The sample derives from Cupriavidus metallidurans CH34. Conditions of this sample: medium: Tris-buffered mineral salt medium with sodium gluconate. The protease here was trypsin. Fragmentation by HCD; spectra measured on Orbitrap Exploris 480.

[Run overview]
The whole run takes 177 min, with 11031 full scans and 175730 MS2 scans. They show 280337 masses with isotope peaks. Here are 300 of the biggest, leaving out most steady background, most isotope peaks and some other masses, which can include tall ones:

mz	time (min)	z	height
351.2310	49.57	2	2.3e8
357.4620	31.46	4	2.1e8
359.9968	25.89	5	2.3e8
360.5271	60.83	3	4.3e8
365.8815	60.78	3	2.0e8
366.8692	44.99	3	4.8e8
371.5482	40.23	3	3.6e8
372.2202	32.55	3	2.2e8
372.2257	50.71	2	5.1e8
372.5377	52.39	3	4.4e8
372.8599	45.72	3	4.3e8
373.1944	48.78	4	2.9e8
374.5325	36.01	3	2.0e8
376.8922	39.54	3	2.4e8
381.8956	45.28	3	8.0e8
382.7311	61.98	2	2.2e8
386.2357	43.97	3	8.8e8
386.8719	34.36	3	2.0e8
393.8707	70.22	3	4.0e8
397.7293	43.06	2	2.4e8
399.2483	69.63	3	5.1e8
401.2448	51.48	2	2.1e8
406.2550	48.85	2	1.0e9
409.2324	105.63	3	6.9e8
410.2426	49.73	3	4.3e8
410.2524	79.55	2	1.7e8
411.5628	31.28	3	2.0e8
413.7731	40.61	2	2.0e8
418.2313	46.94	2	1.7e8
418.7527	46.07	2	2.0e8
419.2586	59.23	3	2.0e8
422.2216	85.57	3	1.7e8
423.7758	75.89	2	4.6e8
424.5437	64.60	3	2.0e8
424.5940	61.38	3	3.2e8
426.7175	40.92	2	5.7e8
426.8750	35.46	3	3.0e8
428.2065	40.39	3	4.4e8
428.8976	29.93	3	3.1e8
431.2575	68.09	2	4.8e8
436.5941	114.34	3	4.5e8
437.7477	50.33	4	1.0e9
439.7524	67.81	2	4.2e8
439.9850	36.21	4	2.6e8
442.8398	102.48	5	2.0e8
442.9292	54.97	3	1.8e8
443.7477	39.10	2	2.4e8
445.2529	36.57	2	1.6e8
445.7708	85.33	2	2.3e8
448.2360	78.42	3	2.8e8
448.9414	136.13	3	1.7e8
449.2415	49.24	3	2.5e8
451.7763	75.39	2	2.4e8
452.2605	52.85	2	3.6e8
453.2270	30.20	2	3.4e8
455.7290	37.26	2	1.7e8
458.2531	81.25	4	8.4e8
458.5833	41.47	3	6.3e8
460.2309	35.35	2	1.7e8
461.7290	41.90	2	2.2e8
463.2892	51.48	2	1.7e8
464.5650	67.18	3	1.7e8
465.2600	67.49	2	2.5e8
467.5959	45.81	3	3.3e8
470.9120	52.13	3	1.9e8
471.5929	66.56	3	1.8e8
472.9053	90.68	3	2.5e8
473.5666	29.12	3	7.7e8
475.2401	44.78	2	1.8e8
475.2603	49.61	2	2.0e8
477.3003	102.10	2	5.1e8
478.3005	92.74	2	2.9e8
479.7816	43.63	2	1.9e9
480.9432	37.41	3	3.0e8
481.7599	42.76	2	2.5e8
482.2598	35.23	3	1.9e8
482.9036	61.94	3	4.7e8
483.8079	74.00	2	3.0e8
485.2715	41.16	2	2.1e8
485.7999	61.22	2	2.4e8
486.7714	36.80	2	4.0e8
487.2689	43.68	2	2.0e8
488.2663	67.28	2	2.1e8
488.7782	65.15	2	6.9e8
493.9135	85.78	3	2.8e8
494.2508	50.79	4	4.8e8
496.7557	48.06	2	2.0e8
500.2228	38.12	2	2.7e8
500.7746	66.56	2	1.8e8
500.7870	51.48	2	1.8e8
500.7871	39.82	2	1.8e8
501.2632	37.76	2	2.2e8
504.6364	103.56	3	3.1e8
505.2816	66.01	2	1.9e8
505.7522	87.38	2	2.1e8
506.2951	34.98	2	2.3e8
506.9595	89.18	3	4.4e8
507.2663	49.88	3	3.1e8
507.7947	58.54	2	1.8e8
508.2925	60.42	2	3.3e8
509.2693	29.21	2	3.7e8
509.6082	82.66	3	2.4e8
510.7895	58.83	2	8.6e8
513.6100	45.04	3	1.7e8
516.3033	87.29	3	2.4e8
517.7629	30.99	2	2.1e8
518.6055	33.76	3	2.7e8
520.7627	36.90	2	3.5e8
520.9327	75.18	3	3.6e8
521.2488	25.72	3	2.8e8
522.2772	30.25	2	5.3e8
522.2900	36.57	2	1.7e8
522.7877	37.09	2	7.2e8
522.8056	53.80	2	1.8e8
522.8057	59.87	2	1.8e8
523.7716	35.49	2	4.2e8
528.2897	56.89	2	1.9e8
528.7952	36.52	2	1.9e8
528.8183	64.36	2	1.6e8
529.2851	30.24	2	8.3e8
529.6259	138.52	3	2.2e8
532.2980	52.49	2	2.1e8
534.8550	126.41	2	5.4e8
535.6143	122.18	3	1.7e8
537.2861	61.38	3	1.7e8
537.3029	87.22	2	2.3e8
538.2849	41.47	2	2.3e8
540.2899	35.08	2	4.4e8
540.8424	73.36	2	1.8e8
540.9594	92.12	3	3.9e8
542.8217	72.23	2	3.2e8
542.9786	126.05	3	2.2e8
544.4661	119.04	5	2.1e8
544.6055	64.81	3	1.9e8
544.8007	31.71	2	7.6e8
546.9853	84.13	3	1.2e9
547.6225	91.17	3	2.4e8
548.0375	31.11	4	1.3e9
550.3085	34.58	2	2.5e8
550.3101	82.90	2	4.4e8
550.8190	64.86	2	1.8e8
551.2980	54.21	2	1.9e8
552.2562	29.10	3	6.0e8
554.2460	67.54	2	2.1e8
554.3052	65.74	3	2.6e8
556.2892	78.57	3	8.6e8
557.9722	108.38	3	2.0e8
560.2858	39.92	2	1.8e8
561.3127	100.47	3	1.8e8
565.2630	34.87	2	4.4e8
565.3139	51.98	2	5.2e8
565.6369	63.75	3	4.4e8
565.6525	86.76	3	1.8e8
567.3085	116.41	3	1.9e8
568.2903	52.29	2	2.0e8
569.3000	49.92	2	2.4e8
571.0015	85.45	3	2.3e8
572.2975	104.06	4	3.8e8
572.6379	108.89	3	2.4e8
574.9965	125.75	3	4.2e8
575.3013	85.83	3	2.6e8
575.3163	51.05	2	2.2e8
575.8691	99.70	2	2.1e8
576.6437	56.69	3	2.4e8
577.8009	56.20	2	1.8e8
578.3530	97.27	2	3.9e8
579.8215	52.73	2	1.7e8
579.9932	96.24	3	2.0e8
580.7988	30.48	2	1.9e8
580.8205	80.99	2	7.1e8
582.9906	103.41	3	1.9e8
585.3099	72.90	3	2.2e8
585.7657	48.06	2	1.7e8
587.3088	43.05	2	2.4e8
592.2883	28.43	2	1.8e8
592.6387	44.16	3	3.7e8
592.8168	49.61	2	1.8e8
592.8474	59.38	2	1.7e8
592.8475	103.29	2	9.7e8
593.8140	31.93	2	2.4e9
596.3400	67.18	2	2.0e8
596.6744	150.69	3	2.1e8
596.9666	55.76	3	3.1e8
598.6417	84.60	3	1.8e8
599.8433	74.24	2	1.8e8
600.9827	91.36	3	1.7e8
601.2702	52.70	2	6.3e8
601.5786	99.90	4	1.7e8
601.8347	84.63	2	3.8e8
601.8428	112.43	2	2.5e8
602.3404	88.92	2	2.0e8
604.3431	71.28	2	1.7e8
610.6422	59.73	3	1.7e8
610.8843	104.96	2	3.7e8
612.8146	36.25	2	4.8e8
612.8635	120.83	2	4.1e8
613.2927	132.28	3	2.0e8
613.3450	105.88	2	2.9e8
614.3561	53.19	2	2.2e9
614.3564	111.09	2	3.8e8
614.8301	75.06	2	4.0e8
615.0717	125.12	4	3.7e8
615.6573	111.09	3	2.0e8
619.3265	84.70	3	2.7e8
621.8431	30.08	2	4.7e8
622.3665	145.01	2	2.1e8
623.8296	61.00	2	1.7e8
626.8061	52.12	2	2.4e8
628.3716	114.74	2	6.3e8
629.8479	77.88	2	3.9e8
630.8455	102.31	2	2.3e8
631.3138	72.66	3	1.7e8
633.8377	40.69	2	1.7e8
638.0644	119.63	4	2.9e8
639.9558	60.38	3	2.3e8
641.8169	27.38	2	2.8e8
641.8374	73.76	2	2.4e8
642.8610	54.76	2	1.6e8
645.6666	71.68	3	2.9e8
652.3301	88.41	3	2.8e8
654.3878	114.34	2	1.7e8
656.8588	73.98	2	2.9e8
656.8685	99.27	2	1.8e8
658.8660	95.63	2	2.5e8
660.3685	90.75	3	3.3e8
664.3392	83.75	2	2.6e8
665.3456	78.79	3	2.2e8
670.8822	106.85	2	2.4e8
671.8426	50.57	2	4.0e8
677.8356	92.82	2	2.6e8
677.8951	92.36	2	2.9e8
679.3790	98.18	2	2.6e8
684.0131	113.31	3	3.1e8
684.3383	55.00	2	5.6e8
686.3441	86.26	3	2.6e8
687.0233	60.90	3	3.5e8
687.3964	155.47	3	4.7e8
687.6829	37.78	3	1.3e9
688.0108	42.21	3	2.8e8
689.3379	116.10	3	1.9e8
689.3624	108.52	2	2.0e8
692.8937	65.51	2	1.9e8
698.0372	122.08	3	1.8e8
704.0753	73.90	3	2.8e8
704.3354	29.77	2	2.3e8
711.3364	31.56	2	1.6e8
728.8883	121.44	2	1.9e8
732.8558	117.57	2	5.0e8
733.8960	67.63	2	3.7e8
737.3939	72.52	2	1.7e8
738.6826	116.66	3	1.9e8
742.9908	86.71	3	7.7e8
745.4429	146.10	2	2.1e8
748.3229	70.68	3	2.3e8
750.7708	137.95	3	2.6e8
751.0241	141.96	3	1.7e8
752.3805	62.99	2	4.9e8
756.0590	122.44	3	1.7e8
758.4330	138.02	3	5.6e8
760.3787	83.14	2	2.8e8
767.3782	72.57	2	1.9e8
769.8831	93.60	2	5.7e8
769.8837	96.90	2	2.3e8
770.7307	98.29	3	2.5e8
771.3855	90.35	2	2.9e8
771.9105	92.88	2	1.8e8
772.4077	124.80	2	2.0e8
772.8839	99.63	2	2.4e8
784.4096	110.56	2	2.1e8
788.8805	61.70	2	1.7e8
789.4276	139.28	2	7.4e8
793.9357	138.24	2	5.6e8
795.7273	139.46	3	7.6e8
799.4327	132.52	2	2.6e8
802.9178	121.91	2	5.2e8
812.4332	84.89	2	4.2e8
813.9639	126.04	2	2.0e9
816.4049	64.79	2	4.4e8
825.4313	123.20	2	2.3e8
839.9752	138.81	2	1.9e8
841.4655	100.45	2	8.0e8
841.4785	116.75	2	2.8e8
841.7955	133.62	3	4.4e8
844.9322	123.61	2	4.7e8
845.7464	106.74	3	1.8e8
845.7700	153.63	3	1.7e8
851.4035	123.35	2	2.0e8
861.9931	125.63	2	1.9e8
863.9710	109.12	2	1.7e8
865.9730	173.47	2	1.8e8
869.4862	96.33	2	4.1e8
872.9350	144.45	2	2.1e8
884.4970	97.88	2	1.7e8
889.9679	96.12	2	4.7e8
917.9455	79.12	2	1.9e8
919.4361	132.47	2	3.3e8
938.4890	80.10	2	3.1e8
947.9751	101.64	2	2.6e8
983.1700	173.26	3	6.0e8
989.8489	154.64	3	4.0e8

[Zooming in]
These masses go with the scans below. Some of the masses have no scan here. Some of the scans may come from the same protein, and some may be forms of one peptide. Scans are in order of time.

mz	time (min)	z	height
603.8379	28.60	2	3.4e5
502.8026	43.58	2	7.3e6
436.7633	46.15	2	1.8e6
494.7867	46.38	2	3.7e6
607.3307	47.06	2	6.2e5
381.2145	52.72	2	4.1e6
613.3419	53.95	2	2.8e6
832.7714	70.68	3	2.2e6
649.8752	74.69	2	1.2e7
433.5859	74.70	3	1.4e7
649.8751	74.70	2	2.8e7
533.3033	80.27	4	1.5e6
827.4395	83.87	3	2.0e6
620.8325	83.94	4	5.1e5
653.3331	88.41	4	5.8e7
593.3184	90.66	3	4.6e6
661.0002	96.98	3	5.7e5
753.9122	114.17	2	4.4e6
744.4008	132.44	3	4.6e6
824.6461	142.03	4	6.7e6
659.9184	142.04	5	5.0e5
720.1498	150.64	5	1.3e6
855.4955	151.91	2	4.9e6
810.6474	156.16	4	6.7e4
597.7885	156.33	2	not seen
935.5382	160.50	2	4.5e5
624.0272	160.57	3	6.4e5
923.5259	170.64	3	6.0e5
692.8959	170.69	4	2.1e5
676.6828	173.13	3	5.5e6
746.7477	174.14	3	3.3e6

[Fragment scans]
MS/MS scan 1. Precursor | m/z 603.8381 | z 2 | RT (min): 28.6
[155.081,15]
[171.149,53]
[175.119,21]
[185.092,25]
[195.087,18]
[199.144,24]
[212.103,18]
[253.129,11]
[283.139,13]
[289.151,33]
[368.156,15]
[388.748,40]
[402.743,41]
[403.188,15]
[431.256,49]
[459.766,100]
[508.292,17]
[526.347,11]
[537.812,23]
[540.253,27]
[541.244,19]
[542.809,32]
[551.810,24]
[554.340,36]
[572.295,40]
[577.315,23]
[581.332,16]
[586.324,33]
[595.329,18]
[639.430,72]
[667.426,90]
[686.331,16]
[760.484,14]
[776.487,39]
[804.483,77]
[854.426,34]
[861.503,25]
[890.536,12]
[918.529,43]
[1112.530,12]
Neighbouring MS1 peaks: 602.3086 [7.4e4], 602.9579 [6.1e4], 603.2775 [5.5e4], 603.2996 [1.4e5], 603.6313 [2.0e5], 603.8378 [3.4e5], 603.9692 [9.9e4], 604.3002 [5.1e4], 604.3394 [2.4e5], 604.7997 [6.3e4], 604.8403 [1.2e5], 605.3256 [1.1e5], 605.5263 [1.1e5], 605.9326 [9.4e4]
Peak labels: no assignments
Call: none found

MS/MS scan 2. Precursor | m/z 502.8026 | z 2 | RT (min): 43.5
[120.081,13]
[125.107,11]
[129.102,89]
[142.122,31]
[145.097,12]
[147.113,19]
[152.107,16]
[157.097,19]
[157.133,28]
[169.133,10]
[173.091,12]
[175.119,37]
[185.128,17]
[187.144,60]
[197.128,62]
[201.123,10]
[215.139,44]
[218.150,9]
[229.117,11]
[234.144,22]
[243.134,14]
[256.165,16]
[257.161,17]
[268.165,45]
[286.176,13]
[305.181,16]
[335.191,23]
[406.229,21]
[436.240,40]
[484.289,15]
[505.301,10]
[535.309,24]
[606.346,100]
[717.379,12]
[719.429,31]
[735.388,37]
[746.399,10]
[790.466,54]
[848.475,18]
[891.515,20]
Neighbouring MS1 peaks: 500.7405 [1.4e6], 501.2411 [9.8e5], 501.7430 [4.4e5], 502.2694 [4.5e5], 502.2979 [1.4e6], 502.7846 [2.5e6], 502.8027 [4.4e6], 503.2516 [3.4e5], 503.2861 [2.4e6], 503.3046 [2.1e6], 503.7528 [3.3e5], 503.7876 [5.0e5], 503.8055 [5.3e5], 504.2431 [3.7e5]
Peak labels:
m/z 147.113: y1
m/z 234.144: y2
m/z 335.191: y3
m/z 436.240: y4
m/z 535.309: y5
m/z 606.346: y6
m/z 719.429: y7
m/z 790.466: y8
m/z 891.515: y9
m/z 215.139: b2
m/z 286.176: b3
m/z 129.102: y1-H2O
m/z 197.128: b2-H2O
m/z 268.165: b3-H2O
m/z 187.144: a2
m/z 145.097: internal TA-CO
m/z 157.133: internal AI-CO
m/z 173.091: internal TA
m/z 185.128: internal AI
m/z 201.123: internal VT
m/z 256.165: internal AIA
Call: LTAIAVTTSK [0.99]
Probable second peptide in the scan: GVIETVTSAK (2+, m/z 502.78): b2 157.097, y2 218.150, y3 305.181, y4 406.229, y5 505.301, y7 735.388, y8 848.475

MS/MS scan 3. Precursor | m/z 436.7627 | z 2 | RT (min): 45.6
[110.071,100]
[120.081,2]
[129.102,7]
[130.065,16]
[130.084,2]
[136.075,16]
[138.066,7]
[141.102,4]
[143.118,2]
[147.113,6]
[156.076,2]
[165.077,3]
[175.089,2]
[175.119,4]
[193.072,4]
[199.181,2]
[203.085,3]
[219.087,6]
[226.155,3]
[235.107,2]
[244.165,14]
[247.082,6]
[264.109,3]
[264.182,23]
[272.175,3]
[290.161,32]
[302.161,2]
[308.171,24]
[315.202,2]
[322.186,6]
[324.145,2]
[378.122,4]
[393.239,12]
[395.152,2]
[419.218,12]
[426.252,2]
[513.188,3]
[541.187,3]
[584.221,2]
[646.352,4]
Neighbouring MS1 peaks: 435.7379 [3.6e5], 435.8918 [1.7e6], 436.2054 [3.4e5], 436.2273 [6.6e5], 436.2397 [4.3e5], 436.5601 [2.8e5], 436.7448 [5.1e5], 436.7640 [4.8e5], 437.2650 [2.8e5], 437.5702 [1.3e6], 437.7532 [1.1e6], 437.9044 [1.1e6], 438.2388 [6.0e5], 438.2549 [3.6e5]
Peak labels:
m/z 175.119: y1
m/z 646.352: y6
m/z 199.181: a2
Call: ILTIEAGR [0.30]

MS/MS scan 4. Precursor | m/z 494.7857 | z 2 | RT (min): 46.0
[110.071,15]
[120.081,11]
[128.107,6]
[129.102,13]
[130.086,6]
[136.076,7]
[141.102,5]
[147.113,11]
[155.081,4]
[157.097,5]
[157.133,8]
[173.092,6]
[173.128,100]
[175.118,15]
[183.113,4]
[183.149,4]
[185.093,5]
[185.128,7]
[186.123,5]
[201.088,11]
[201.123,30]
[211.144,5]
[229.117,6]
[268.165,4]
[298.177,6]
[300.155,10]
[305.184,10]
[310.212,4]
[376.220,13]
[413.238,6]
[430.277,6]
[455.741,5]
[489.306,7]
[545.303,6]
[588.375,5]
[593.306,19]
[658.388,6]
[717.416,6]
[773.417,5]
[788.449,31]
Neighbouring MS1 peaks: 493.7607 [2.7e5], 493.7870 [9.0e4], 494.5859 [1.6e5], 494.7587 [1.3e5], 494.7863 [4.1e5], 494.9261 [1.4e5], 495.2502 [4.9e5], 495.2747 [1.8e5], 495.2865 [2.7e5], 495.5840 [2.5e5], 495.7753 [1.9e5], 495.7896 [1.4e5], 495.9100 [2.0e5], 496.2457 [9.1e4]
Peak labels:
m/z 147.113: y1
m/z 305.184: y3
m/z 376.220: y4
m/z 489.306: y5
m/z 588.375: y6
m/z 717.416: y7
m/z 788.449: y8
m/z 201.123: b2
m/z 129.102: y1-H2O
m/z 130.086: y1-NH3
m/z 183.113: b2-H2O
m/z 173.128: a2
m/z 157.133: internal IA-CO
m/z 173.092: internal AE-CO
m/z 185.128: internal IA
m/z 201.088: internal AE
m/z 229.117: internal EV
m/z 300.155: internal VAE
m/z 413.238: internal AEVI
Call: TVAEVIASAK [0.99]

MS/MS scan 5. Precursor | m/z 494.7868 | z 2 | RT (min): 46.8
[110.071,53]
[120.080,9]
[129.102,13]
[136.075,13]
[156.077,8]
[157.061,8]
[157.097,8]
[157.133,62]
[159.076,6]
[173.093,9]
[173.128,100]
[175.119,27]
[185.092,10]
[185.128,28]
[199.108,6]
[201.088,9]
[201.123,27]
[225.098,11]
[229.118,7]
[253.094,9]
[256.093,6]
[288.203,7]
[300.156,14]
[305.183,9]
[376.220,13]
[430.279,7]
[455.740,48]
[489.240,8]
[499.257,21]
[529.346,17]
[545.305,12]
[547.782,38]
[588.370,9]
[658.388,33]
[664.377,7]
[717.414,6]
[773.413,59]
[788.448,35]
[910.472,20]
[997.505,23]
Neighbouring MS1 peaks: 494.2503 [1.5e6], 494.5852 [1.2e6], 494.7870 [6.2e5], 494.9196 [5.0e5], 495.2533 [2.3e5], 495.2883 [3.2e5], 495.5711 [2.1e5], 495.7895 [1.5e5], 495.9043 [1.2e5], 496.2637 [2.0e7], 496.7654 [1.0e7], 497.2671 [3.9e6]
The same precursor as scan 4. Shared peaks include scan 4's b2, y3, y4, y6, y7 and y8.
Peak labels:
m/z 305.183: y3
m/z 376.220: y4
m/z 588.370: y6
m/z 717.414: y7
m/z 788.448: y8
m/z 201.123: b2
m/z 129.102: y1-H2O
m/z 173.128: a2
m/z 300.156: internal VAE
Call: TVAEVIASAK [0.99]
Probable second peptide in the scan: LASDPSHDELQLR (3+, m/z 494.25): y1 175.119, b2 185.128, y2 288.203, y4 529.346, y5 658.388, y6 773.413, y7 910.472, y8 997.505

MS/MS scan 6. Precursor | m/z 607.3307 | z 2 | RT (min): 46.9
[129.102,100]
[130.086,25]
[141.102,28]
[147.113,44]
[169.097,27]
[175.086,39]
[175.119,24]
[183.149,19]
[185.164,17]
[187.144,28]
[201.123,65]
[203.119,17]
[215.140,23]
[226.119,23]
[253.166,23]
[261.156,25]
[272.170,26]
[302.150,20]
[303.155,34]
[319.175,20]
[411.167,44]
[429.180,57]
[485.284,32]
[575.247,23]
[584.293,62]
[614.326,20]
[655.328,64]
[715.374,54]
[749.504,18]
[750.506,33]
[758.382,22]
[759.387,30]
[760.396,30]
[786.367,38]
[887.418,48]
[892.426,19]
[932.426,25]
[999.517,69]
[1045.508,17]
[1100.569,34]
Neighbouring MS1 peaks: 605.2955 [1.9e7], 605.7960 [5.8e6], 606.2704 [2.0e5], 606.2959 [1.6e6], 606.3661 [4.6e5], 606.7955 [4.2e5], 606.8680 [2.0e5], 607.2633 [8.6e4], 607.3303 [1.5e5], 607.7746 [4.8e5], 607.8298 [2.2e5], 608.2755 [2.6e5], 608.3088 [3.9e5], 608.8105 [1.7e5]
Peak labels:
m/z 175.119: y1
m/z 272.170: y2
m/z 485.284: y4
m/z 614.326: y5
m/z 715.374: y6
m/z 999.517: y10
m/z 1100.569: y11
m/z 215.140: b2
m/z 187.144: a2
Call: ITGGGLTENVPR [0.99]

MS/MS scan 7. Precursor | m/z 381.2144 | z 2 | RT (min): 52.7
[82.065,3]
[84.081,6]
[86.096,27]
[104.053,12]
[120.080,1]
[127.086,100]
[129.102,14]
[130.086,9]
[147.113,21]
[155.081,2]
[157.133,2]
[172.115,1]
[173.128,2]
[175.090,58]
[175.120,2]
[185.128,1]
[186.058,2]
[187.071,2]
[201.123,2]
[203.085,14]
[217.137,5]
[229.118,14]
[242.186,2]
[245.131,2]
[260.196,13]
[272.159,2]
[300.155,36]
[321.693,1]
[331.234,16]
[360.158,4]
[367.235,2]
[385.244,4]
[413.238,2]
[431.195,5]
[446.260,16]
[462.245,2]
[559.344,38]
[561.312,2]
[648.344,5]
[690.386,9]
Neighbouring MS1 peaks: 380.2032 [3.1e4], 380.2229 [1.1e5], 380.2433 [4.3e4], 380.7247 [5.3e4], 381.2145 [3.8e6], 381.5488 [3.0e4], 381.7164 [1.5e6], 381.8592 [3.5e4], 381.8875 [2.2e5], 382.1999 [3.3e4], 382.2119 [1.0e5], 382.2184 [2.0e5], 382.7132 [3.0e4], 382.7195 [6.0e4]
Peak labels:
m/z 147.113: y1
m/z 260.196: y2
m/z 331.234: y3
m/z 446.260: y4
m/z 559.344: y5
m/z 690.386: y6
m/z 203.085: b2
m/z 431.195: b4
m/z 129.102: y1-H2O
m/z 130.086: y1-NH3
m/z 242.186: y2-H2O
m/z 175.090: a2
m/z 157.133: internal AL-CO
m/z 185.128: internal AL
m/z 187.071: internal DA
m/z 201.123: internal LD-CO
m/z 217.137: internal ML-CO
m/z 229.118: internal LD
m/z 245.131: internal ML
m/z 300.155: internal LDA
m/z 360.158: internal MLD
m/z 413.238: internal LDAL
m/z 84.081: imm K-NH3
m/z 86.096: imm L/I
m/z 104.053: imm M
Call: AMLDALK [0.98]

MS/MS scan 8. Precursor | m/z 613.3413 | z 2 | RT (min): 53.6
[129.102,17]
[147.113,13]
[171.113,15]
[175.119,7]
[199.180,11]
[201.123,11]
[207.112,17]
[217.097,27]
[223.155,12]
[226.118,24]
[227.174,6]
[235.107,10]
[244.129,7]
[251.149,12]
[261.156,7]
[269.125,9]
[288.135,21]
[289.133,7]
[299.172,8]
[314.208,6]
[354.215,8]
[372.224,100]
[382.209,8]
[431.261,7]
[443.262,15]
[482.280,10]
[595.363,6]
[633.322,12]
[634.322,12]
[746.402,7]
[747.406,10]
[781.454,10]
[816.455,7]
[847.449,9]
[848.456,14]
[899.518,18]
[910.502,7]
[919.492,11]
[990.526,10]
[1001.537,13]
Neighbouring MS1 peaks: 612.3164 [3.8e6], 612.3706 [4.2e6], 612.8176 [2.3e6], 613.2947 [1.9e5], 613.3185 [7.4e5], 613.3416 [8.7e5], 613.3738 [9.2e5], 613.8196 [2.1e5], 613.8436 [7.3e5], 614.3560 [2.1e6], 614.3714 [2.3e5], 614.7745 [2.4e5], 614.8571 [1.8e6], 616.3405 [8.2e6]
Peak labels:
m/z 147.113: y1
m/z 261.156: y2
m/z 899.518: y8
m/z 129.102: y1-H2O
m/z 244.129: y2-NH3
m/z 171.113: a2
m/z 299.172: a3
Call: TPQPVIDTLNK [0.90]

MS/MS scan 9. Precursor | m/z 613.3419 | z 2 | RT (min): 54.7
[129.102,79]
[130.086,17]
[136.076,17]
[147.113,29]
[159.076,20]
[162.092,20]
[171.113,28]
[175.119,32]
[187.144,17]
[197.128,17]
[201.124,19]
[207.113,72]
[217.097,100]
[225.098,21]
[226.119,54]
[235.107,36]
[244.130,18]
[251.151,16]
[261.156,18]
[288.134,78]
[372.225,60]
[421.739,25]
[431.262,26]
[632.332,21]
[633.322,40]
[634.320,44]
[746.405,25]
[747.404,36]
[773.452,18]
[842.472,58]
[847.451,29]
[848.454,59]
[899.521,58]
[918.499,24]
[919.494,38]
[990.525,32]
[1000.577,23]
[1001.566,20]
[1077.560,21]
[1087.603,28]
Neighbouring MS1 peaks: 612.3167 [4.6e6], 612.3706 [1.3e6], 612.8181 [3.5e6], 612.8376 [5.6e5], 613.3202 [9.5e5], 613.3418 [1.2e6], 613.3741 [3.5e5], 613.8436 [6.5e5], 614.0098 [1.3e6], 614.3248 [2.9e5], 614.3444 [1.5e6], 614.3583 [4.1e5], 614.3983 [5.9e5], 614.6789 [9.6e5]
Same precursor as scan 8. The peaks in common include that scan's y1, y2 and y8.
Peak labels:
m/z 147.113: y1
m/z 261.156: y2
m/z 899.521: y8
m/z 129.102: y1-H2O
m/z 130.086: y1-NH3
m/z 244.130: y2-NH3
m/z 171.113: a2
Call: TPQPVIDTLNK [0.90]

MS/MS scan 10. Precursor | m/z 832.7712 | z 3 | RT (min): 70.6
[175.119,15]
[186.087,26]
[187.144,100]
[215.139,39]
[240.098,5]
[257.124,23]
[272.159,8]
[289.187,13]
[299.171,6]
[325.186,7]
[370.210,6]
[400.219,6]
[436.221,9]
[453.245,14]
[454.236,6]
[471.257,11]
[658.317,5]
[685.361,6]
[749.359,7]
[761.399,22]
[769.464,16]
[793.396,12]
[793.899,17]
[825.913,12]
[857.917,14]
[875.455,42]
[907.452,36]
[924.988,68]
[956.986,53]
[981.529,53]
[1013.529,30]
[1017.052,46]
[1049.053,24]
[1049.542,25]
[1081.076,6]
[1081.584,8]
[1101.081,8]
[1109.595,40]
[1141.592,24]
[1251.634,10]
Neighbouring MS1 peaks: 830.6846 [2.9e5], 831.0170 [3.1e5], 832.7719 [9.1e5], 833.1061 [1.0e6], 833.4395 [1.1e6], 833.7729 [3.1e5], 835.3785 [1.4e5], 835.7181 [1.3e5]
Peak labels:
m/z 175.119: y1
m/z 749.359: y7
m/z 793.396: y16 2+
m/z 857.917: y17 2+
m/z 907.452: y18 2+
m/z 956.986: y19 2+
m/z 1013.529: y20 2+
m/z 1049.053: y21 2+
m/z 1141.592: y23 2+
m/z 761.399: y23 3+
m/z 215.139: b2
m/z 272.159: b3
m/z 400.219: b4
m/z 471.257: b5
m/z 685.361: y7-CH4SO
m/z 875.455: y18-CH4SO 2+
m/z 924.988: y19-CH4SO 2+
m/z 981.529: y20-CH4SO 2+
m/z 1017.052: y21-CH4SO 2+
m/z 1109.595: y23-CH4SO 2+
m/z 453.245: b5-H2O
m/z 187.144: a2
m/z 186.087: internal GQ
m/z 257.124: internal GQA
m/z 299.171: internal LGQ
m/z 370.210: internal LGQA
m/z 793.899: y16 2+ isotope
Call: TLGQAIVVENRPGAGGNIGAEM[+15.9949]VAR [0.90]

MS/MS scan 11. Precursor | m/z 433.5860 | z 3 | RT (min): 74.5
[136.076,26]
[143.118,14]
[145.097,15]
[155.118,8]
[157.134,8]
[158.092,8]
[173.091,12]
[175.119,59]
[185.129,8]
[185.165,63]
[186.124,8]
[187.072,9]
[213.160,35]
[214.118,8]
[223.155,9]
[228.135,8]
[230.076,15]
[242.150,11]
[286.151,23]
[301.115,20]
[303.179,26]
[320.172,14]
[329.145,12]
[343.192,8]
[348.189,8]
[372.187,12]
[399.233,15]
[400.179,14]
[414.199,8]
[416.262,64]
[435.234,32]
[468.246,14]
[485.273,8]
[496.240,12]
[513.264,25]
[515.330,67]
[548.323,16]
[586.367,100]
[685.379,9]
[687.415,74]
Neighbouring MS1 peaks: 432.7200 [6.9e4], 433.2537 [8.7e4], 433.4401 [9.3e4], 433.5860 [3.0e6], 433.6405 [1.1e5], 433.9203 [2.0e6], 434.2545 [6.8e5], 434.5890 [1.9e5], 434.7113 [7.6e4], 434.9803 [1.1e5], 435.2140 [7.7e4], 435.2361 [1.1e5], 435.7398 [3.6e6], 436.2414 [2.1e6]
Peak labels:
m/z 175.119: y1
m/z 303.179: y2
m/z 416.262: y3
m/z 515.330: y4
m/z 586.367: y5
m/z 687.415: y6
m/z 213.160: b2
m/z 513.264: b5
m/z 158.092: y1-NH3
m/z 286.151: y2-NH3
m/z 399.233: y3-NH3
m/z 496.240: b5-NH3
m/z 185.165: a2
m/z 485.273: a5
m/z 145.097: internal TA-CO
m/z 157.134: internal LA-CO
m/z 173.091: internal TA
m/z 185.129: internal LA
m/z 186.124: internal NV-CO
m/z 187.072: internal AD
m/z 214.118: internal NV
m/z 230.076: internal DN
m/z 242.150: internal IQ
m/z 301.115: internal ADN
m/z 329.145: internal DNV
m/z 400.179: internal ADNV
m/z 414.199: internal LADN
Call: VLADNVTAVIQR [0.99]

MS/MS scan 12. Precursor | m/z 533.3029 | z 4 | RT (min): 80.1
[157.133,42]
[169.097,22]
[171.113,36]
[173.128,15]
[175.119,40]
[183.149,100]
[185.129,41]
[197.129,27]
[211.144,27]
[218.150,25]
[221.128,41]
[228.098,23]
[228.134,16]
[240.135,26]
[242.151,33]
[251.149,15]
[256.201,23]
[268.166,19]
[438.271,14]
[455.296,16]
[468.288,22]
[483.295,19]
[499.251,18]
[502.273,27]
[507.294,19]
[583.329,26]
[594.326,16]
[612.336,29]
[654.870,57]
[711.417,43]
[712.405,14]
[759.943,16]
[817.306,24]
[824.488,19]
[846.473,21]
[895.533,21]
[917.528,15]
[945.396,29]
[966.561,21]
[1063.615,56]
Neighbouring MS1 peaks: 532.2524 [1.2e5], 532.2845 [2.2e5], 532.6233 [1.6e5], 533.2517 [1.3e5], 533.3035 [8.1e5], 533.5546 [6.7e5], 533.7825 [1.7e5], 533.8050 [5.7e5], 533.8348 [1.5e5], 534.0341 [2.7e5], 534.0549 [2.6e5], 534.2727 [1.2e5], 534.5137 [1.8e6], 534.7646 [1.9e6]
Peak labels:
m/z 218.150: y2
m/z 468.288: y4
m/z 583.329: y5
m/z 711.417: y6
m/z 824.488: y7
m/z 895.533: y8
m/z 966.561: y9
m/z 1063.615: y10
m/z 654.870: y13 2+
m/z 759.943: y15 2+
m/z 185.129: b2
m/z 242.151: b3
m/z 483.295: b6
m/z 612.336: b7
m/z 594.326: b7-H2O
m/z 157.133: a2
m/z 455.296: a6
m/z 169.097: internal PA
m/z 171.113: internal GI
m/z 183.149: internal PI-CO
m/z 211.144: internal PI
m/z 228.134: internal GIG
m/z 240.135: internal PAA
m/z 251.149: internal HL
m/z 268.166: internal PIG
Call: LAGIGAEPIGSTPAALKDHLAK [0.99]

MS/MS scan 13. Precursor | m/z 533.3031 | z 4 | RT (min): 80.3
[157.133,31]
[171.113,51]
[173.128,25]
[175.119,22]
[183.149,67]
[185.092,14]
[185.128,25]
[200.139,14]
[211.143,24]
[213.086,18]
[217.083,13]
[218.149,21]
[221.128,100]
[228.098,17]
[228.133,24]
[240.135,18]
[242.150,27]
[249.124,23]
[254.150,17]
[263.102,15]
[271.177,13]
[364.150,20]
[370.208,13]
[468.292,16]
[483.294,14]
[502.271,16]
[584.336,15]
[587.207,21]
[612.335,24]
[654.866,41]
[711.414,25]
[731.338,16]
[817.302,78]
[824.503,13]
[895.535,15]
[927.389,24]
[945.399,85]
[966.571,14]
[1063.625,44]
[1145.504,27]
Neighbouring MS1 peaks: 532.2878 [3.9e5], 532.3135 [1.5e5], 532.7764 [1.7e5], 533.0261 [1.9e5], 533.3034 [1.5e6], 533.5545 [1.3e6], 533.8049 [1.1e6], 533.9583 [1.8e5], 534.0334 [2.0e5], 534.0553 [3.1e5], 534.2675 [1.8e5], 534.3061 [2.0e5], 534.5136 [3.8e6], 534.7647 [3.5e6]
Same precursor as scan 12 and at about the same time. The peaks in common include scan 12's y2, y4, y6, y7, y8, y9, y10 and y13 2+.
Peak labels:
m/z 218.149: y2
m/z 468.292: y4
m/z 711.414: y6
m/z 824.503: y7
m/z 895.535: y8
m/z 966.571: y9
m/z 1063.625: y10
m/z 654.866: y13 2+
m/z 185.128: b2
m/z 242.150: b3
m/z 483.294: b6
m/z 612.335: b7
m/z 200.139: y2-H2O
m/z 157.133: a2
m/z 584.336: a7
m/z 228.133: internal GIG
m/z 240.135: internal PAA
Call: LAGIGAEPIGSTPAALKDHLAK [0.99]

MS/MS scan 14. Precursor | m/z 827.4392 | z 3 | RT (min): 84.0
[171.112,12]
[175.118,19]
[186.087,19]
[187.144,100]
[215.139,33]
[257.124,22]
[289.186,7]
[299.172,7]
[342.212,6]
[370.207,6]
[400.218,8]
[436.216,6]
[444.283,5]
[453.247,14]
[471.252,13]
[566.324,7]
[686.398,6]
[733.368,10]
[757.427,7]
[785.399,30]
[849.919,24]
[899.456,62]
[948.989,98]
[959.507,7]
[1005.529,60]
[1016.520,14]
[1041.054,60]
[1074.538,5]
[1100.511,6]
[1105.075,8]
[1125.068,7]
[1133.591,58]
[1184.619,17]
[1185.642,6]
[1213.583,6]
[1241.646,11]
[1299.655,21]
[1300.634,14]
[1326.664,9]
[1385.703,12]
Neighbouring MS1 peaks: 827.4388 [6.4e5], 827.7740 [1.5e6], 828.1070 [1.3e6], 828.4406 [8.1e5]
Compared with scan 10, the neutral mass is about 16.00 Da lighter. Shared peaks include that scan's b2, b4, b5 and y1. Moved by the same mass, divided by the ion's charge: scan 10's y7 to 733.368, y16 2+ to 785.399, y17 2+ to 849.919, y18 2+ to 899.456, y19 2+ to 948.989.
Peak labels:
m/z 175.118: y1
m/z 733.368: y7
m/z 1074.538: y11
m/z 1299.655: y14
m/z 785.399: y16 2+
m/z 849.919: y17 2+
m/z 899.456: y18 2+
m/z 948.989: y19 2+
m/z 1005.529: y20 2+
m/z 1041.054: y21 2+
m/z 1105.075: y22 2+
m/z 1133.591: y23 2+
m/z 215.139: b2
m/z 400.218: b4
m/z 471.252: b5
m/z 1125.068: y23-NH3 2+
m/z 453.247: b5-H2O
m/z 566.324: b6-H2O
m/z 187.144: a2
m/z 171.112: internal LG
m/z 186.087: internal GQ
m/z 257.124: internal GQA
m/z 299.172: internal LGQ
m/z 370.207: internal LGQA
Call: TLGQAIVVENRPGAGGNIGAEMVAR [0.99]

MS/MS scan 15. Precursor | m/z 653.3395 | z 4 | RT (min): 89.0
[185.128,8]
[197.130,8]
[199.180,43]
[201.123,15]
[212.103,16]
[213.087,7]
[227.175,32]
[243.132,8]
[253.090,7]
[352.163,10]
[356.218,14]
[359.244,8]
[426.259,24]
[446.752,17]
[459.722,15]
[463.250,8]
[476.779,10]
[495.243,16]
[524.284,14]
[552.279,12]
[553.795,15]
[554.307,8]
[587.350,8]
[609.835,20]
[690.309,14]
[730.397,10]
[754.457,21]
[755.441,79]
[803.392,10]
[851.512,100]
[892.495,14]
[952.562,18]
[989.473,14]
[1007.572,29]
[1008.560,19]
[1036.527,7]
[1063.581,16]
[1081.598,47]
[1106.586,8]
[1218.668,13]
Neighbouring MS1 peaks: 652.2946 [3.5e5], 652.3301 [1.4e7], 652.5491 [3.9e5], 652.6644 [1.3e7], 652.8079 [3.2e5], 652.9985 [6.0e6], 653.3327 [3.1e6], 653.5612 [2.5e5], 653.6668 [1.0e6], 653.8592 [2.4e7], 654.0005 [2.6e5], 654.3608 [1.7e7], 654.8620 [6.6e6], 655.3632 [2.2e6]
Peak labels: no assignments
Call: no reliable match

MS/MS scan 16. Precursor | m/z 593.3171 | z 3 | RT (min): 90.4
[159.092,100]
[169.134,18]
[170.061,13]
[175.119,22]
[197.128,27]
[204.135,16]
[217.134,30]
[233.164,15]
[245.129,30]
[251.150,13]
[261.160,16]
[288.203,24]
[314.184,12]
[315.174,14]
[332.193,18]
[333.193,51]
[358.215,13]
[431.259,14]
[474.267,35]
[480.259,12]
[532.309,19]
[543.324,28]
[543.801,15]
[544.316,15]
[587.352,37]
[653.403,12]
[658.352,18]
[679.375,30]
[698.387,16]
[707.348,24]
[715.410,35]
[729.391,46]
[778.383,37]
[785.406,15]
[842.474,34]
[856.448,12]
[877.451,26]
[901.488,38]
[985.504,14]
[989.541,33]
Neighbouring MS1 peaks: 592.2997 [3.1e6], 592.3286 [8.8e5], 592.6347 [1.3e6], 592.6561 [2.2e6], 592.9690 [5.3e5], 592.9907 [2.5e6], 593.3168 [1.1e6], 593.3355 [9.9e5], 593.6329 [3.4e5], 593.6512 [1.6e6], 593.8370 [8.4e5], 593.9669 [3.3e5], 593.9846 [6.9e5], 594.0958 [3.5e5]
Peak labels:
m/z 175.119: y1
m/z 288.203: y2
m/z 474.267: y4
m/z 587.352: y5
m/z 715.410: y6
m/z 901.488: y7
m/z 251.150: b2
m/z 707.348: b7
m/z 778.383: b8
m/z 877.451: b9
m/z 698.387: y6-NH3
m/z 159.092: imm W
Call: HLQAAGEAVWQIGEIR [0.99]
Probable second peptide in the scan: VPFIADGLPTR (2+, m/z 593.34): b2 197.128, y5 543.324, y6 658.352, y7 729.391, y8 842.474, y9 989.541

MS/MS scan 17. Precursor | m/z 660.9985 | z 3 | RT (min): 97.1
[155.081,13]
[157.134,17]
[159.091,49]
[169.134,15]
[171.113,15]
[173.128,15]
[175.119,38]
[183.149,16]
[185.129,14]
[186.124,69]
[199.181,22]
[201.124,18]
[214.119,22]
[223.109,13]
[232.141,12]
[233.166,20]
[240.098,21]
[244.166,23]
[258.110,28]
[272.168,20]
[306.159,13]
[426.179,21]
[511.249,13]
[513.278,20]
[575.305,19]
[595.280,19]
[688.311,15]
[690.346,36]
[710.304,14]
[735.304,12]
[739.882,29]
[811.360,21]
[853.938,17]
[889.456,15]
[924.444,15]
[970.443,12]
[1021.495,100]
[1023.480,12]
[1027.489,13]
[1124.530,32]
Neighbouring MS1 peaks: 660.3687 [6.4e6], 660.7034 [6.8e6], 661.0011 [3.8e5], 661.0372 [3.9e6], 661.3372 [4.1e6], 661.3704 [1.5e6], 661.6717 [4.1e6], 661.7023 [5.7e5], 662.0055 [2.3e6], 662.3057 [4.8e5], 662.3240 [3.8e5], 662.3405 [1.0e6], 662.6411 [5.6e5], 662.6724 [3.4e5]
Peak labels:
m/z 175.119: y1
m/z 232.141: y2
m/z 595.280: y5
m/z 811.360: y7
m/z 924.444: y8
m/z 1021.495: y9
m/z 511.249: y9 2+
m/z 575.305: y10 2+
m/z 258.110: b2
m/z 853.938: y15-NH3 2+
m/z 240.098: b2-H2O
m/z 426.179: b3-H2O
m/z 157.134: internal IA-CO
m/z 173.128: internal LS-CO
m/z 185.129: internal IA
m/z 186.124: internal GK
m/z 201.124: internal LS
m/z 159.091: imm W
Call: EQWFIAGKPLSEYAEGR [0.99]

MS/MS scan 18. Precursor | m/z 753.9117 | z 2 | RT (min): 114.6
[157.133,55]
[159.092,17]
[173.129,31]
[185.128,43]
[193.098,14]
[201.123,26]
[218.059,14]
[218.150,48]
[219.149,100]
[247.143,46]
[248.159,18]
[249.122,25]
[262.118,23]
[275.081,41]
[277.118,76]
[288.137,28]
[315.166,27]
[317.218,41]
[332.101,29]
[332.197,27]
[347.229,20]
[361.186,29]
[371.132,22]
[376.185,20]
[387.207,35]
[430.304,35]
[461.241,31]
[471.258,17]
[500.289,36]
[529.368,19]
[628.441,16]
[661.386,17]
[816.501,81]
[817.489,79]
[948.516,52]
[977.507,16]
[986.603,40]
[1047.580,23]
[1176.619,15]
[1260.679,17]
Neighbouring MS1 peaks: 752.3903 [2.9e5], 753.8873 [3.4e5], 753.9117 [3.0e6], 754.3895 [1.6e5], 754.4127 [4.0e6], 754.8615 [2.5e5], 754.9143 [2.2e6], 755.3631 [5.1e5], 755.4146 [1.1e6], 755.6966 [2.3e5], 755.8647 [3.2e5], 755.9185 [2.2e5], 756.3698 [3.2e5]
Peak labels:
m/z 218.150: y2
m/z 317.218: y3
m/z 430.304: y4
m/z 529.368: y5
m/z 628.441: y6
m/z 816.501: y8
m/z 986.603: y10
m/z 1260.679: y12
m/z 247.143: b2
m/z 361.186: b3
m/z 201.123: y2-NH3
m/z 219.149: a2
m/z 288.137: internal GMV
m/z 332.101: internal NC[+57.0215]G
m/z 387.207: internal GMVV
Call: VFNC[+57.0215]GIGMVVIVAK [0.99]

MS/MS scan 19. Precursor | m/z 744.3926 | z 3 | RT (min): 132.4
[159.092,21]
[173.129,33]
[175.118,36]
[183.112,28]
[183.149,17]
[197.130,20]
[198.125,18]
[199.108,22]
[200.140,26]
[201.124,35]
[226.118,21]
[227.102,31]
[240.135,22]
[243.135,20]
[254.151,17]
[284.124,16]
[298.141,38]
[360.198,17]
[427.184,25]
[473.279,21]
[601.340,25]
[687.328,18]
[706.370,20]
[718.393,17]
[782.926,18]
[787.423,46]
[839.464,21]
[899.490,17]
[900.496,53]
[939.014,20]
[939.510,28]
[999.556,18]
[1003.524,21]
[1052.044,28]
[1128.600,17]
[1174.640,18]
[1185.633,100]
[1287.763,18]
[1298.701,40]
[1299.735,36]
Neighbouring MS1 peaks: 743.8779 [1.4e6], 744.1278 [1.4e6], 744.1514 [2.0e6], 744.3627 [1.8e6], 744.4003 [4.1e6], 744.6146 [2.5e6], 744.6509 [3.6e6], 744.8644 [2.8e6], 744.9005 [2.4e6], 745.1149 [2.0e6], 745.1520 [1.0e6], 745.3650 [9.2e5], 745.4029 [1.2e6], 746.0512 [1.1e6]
Peak labels: no assignments
Call: unidentified

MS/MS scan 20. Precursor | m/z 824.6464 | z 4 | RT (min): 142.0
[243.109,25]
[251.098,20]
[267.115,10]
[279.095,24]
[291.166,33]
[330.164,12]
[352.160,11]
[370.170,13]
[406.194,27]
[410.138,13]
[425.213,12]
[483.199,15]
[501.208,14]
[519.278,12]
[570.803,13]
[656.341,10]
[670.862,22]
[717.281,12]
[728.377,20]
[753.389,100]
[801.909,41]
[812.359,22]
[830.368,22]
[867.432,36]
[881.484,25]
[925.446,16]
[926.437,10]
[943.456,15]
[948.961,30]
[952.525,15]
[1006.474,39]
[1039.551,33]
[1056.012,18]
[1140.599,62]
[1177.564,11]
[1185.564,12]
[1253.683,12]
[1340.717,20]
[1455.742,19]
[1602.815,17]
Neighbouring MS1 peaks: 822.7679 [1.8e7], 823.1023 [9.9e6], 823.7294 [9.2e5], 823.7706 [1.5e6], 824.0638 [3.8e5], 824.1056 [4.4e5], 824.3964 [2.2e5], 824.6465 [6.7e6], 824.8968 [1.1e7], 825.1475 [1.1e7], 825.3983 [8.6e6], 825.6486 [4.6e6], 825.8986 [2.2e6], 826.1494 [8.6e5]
Peak labels:
m/z 291.166: y3
m/z 406.194: y4
m/z 519.278: y5
m/z 656.341: y6
m/z 753.389: y7
m/z 881.484: y8
m/z 952.525: y9
m/z 1039.551: y10
m/z 1140.599: y11
m/z 570.803: y11 2+
m/z 1253.683: y12
m/z 1340.717: y13
m/z 670.862: y13 2+
m/z 1455.742: y14
m/z 728.377: y14 2+
m/z 1602.815: y15
m/z 801.909: y15 2+
m/z 867.432: y16 2+
m/z 948.961: y17 2+
m/z 1006.474: y18 2+
m/z 1056.012: y19 2+
m/z 370.170: b5
m/z 501.208: b6
m/z 717.281: b8
m/z 830.368: b9
m/z 943.456: b10
m/z 1185.564: b13
m/z 926.437: b27 3+
m/z 352.160: b5-H2O
m/z 483.199: b6-H2O
m/z 812.359: b9-H2O
m/z 925.446: b10-H2O
m/z 243.109: internal GGQ
m/z 279.095: internal DY
m/z 330.164: internal TDL
m/z 410.138: internal DYM
Call: GSGPAMTDLLGGQVDYMFDSITSAKPHIDSGK [0.99]

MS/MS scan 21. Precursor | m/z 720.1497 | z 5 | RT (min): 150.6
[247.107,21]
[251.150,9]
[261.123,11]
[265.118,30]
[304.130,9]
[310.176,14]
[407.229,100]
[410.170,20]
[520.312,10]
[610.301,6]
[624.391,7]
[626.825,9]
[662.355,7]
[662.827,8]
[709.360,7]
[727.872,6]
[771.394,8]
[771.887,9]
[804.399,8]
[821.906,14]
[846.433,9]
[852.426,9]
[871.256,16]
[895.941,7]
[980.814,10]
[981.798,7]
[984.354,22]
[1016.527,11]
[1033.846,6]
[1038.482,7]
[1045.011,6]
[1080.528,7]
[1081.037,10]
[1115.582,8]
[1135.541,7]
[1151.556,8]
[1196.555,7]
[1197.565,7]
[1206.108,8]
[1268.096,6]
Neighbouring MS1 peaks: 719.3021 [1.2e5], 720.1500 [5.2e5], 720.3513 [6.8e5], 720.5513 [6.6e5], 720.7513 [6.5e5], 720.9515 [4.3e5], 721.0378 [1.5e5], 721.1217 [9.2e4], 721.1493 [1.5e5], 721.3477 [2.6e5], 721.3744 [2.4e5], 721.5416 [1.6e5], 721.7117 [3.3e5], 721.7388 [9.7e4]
Peak labels:
m/z 310.176: y2
m/z 407.229: y3
m/z 520.312: y4
m/z 1016.527: y8
m/z 1115.582: y9
m/z 626.825: y10 2+
m/z 662.355: y11 2+
m/z 727.872: y12 2+
m/z 771.394: y13 2+
m/z 821.906: y14 2+
m/z 1045.011: y18 2+
m/z 1080.528: y19 2+
m/z 980.814: y27 3+
m/z 265.118: b2
m/z 247.107: b2-H2O
m/z 410.170: b3-H2O
m/z 251.150: internal IH
m/z 261.123: internal PY
m/z 1081.037: y19 2+ isotope
Call: YTYASAGN[+0.9840]GTSIHLAGELFTSMAHVDMLHIPYK [0.90]

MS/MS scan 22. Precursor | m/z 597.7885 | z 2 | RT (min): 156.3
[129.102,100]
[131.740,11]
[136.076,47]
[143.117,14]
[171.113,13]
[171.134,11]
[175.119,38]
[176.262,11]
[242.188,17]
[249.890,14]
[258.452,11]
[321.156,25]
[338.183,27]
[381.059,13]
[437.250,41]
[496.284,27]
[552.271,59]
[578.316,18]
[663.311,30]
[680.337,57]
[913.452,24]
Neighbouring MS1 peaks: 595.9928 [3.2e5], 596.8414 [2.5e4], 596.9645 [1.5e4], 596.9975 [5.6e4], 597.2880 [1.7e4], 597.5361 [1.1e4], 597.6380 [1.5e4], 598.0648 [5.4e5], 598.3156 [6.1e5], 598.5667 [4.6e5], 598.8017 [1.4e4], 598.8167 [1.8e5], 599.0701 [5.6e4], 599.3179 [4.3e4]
Peak labels: no assignments
Call: unknown

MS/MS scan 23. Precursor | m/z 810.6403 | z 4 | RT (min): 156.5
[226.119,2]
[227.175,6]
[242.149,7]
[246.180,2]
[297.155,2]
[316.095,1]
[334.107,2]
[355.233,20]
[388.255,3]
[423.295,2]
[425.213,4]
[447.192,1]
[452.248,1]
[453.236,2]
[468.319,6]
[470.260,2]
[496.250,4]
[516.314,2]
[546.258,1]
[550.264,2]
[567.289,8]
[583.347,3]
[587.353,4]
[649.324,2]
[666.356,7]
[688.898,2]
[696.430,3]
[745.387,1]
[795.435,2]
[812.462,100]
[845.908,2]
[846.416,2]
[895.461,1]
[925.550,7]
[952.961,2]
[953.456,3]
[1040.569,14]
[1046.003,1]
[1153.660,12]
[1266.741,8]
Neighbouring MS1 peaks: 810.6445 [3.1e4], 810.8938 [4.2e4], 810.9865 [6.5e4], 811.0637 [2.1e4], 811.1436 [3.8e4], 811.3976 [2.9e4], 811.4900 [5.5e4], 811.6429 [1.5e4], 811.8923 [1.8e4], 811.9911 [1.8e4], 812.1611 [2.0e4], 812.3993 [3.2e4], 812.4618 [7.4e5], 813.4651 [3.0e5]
Peak labels: no assignments
Call: not identified

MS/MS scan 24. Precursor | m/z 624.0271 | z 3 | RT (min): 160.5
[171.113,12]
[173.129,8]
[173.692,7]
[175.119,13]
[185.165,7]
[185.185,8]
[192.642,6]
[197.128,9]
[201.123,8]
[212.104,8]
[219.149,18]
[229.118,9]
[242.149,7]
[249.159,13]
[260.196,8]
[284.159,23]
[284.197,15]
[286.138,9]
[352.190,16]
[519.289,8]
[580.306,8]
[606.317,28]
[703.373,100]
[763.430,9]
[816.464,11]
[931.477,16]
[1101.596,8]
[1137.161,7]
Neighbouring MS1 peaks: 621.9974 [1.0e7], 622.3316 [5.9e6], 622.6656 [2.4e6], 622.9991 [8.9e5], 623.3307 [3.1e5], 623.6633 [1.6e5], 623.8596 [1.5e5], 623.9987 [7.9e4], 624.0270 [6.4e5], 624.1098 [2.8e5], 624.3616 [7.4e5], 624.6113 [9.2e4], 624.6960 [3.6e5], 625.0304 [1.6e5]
Peak labels:
m/z 175.119: y1
m/z 519.289: y5
m/z 606.317: y6
m/z 703.373: y7
m/z 352.190: y7 2+
m/z 816.464: y8
m/z 931.477: y9
m/z 1101.596: y11
m/z 284.159: b3-H2O
m/z 171.113: internal LG
m/z 201.123: internal LD-CO
m/z 229.118: internal LD
m/z 242.149: internal LAG
m/z 284.197: internal LLG
m/z 286.138: internal GLD
Call: STLLGLLAGLDLPSTGSVR [0.90]

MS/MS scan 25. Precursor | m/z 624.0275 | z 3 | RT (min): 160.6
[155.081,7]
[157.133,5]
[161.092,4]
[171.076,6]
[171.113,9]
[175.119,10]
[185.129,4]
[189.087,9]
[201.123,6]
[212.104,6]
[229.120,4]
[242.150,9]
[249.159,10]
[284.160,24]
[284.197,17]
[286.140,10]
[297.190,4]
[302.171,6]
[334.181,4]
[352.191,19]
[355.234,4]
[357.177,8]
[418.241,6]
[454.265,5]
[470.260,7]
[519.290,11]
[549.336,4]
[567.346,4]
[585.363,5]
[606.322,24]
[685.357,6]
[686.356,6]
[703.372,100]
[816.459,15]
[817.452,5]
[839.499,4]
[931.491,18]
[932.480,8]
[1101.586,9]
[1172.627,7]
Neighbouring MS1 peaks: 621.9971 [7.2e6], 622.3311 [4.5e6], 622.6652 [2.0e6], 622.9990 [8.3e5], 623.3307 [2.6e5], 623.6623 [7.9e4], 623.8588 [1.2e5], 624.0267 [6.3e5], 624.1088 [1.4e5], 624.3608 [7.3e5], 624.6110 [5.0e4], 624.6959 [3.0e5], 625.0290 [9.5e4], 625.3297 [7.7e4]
Same precursor as scan 24 and at about the same time. The peaks in common include that scan's y1, y5, y6, y7, y7 2+, y8, y9 and y11.
Peak labels:
m/z 175.119: y1
m/z 418.241: y4
m/z 519.290: y5
m/z 606.322: y6
m/z 703.372: y7
m/z 352.191: y7 2+
m/z 816.459: y8
m/z 931.491: y9
m/z 1101.586: y11
m/z 1172.627: y12
m/z 189.087: b2
m/z 302.171: b3
m/z 585.363: b6
m/z 685.357: y7-H2O
m/z 171.076: b2-H2O
m/z 284.160: b3-H2O
m/z 454.265: b5-H2O
m/z 567.346: b6-H2O
m/z 161.092: a2
m/z 157.133: internal LA-CO
m/z 171.113: internal LG
m/z 185.129: internal LA
m/z 201.123: internal LD-CO
m/z 229.120: internal LD
m/z 242.150: internal LAG
m/z 284.197: internal LLG
m/z 286.140: internal GLD
m/z 355.234: internal GLLA
m/z 357.177: internal AGLD
Call: STLLGLLAGLDLPSTGSVR [0.99]

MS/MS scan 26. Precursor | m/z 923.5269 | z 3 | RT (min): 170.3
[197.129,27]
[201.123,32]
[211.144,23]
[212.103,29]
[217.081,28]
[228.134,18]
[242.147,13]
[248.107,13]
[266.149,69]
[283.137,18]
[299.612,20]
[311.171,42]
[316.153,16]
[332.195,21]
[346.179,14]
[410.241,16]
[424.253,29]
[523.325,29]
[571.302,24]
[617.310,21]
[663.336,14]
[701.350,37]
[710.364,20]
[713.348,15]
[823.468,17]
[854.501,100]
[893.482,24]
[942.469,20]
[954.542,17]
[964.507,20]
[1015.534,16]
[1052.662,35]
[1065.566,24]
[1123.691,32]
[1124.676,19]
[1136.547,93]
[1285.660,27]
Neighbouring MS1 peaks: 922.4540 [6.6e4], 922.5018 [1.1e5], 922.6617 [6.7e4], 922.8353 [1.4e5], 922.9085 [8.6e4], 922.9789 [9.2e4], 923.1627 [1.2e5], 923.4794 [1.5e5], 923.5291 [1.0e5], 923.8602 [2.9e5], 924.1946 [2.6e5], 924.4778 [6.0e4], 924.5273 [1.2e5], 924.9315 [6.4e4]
Peak labels:
m/z 332.195: y3
m/z 854.501: y8
m/z 1052.662: y10
m/z 1123.691: y11
m/z 201.123: b2
m/z 1136.547: b10
m/z 617.310: b11 2+
m/z 710.364: b13 2+
m/z 346.179: b3-H2O
m/z 701.350: b13-H2O 2+
m/z 311.171: internal VPN
m/z 410.241: internal VVPN
m/z 523.325: internal PNVLV
Call: LSYDPVKDFAPVSLLAVVPNVLVANK [0.90]

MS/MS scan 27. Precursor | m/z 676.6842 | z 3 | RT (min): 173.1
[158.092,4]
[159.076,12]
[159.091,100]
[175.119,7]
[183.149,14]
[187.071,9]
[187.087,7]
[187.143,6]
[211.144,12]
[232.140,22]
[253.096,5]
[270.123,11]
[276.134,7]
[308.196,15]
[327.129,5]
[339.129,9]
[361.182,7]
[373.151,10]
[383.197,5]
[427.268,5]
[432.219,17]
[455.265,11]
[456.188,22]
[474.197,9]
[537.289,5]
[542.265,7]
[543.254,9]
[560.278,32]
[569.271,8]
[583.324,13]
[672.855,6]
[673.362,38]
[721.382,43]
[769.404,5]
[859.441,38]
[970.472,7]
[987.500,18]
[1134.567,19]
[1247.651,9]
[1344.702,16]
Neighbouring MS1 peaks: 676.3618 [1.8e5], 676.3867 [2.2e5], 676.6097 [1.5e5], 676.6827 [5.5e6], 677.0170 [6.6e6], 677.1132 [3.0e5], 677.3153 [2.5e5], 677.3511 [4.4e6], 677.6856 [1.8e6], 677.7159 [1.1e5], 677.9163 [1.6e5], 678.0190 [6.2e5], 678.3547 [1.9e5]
Peak labels:
m/z 175.119: y1
m/z 232.140: y2
m/z 361.182: y3
m/z 432.219: y4
m/z 560.278: y5
m/z 673.362: y6
m/z 859.441: y7
m/z 987.500: y8
m/z 1134.567: y9
m/z 1247.651: y10
m/z 1344.702: y11
m/z 672.855: y11 2+
m/z 721.382: y12 2+
m/z 187.071: b2
m/z 373.151: b3
m/z 474.197: b4
m/z 158.092: y1-NH3
m/z 542.265: y5-H2O
m/z 543.254: y5-NH3
m/z 970.472: y8-NH3
m/z 769.404: y13-NH3 2+
m/z 456.188: b4-H2O
m/z 569.271: b5-H2O
m/z 159.076: a2
m/z 183.149: internal LP-CO
m/z 211.144: internal LP
m/z 276.134: internal FQ
m/z 308.196: internal LPP
m/z 455.265: internal PPLF
m/z 583.324: internal PPLFQ
m/z 159.091: imm W
Call: DAWTLPPLFQWLQAEGR [0.99]

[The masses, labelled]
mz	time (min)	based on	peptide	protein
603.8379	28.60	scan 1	no label	-
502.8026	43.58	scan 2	LTAIAVTTSK	bugT
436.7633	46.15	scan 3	ILTIEAGR (only a guess)	ybbA, if the peptide is right
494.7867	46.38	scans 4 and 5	TVAEVIASAK	bugT
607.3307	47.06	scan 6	ITGGGLTENVPR	purM
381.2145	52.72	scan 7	AMLDALK	bugT
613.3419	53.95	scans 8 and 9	TPQPVIDTLNK	bugT
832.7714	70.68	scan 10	TLGQAIVVENRPGAGGNIGAEM[+15.9949]VAR	bugT
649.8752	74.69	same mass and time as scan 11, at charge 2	VLADNVTAVIQR	purM
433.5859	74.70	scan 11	VLADNVTAVIQR	purM
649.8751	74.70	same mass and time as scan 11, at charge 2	VLADNVTAVIQR	purM
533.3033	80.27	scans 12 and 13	LAGIGAEPIGSTPAALKDHLAK	bugT
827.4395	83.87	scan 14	TLGQAIVVENRPGAGGNIGAEMVAR	bugT
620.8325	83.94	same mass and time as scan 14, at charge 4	TLGQAIVVENRPGAGGNIGAEMVAR	bugT
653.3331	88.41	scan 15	no label	-
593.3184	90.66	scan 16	HLQAAGEAVWQIGEIR	purM
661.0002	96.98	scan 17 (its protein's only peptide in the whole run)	EQWFIAGKPLSEYAEGR	4-oxalocrotonate tautomerase protein (Q1LIS4) (rests on one peptide)
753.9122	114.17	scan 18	VFNC[+57.0215]GIGMVVIVAK	purM
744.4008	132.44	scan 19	no label	-
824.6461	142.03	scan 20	GSGPAMTDLLGGQVDYMFDSITSAKPHIDSGK	bugT
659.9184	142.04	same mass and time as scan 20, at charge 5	GSGPAMTDLLGGQVDYMFDSITSAKPHIDSGK	bugT
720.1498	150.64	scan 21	YTYASAGN[+0.9840]GTSIHLAGELFTSMAHVDMLHIPYK	bugT
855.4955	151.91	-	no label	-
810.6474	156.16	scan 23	no label	-
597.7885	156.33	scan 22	no label	-
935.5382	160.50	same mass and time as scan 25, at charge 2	STLLGLLAGLDLPSTGSVR	ybbA
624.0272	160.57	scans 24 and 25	STLLGLLAGLDLPSTGSVR	ybbA
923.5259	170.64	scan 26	LSYDPVKDFAPVSLLAVVPNVLVANK	bugT
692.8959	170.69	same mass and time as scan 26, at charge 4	LSYDPVKDFAPVSLLAVVPNVLVANK	bugT
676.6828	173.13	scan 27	DAWTLPPLFQWLQAEGR	purM
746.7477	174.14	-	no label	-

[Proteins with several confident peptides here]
- Scans 2, 4, 5, 7, 8, 9, 10, 12, 13, 14, 20, 21 and 26: 9 peptides of Extra-cytoplasmic solute receptor (bugT, Q1LDN8). These scans cover residues 62-86, 111-136, 143-152, 158-232, 265-282 and 290-311 of its 328 residues.
- Scans 6, 11, 16, 18 and 27: 5 peptides of Phosphoribosylformylglycinamidine cyclo-ligase (purM, Q1LJ92). These scans cover residues 252-292, 301-314 and 323-338 of its 350 residues.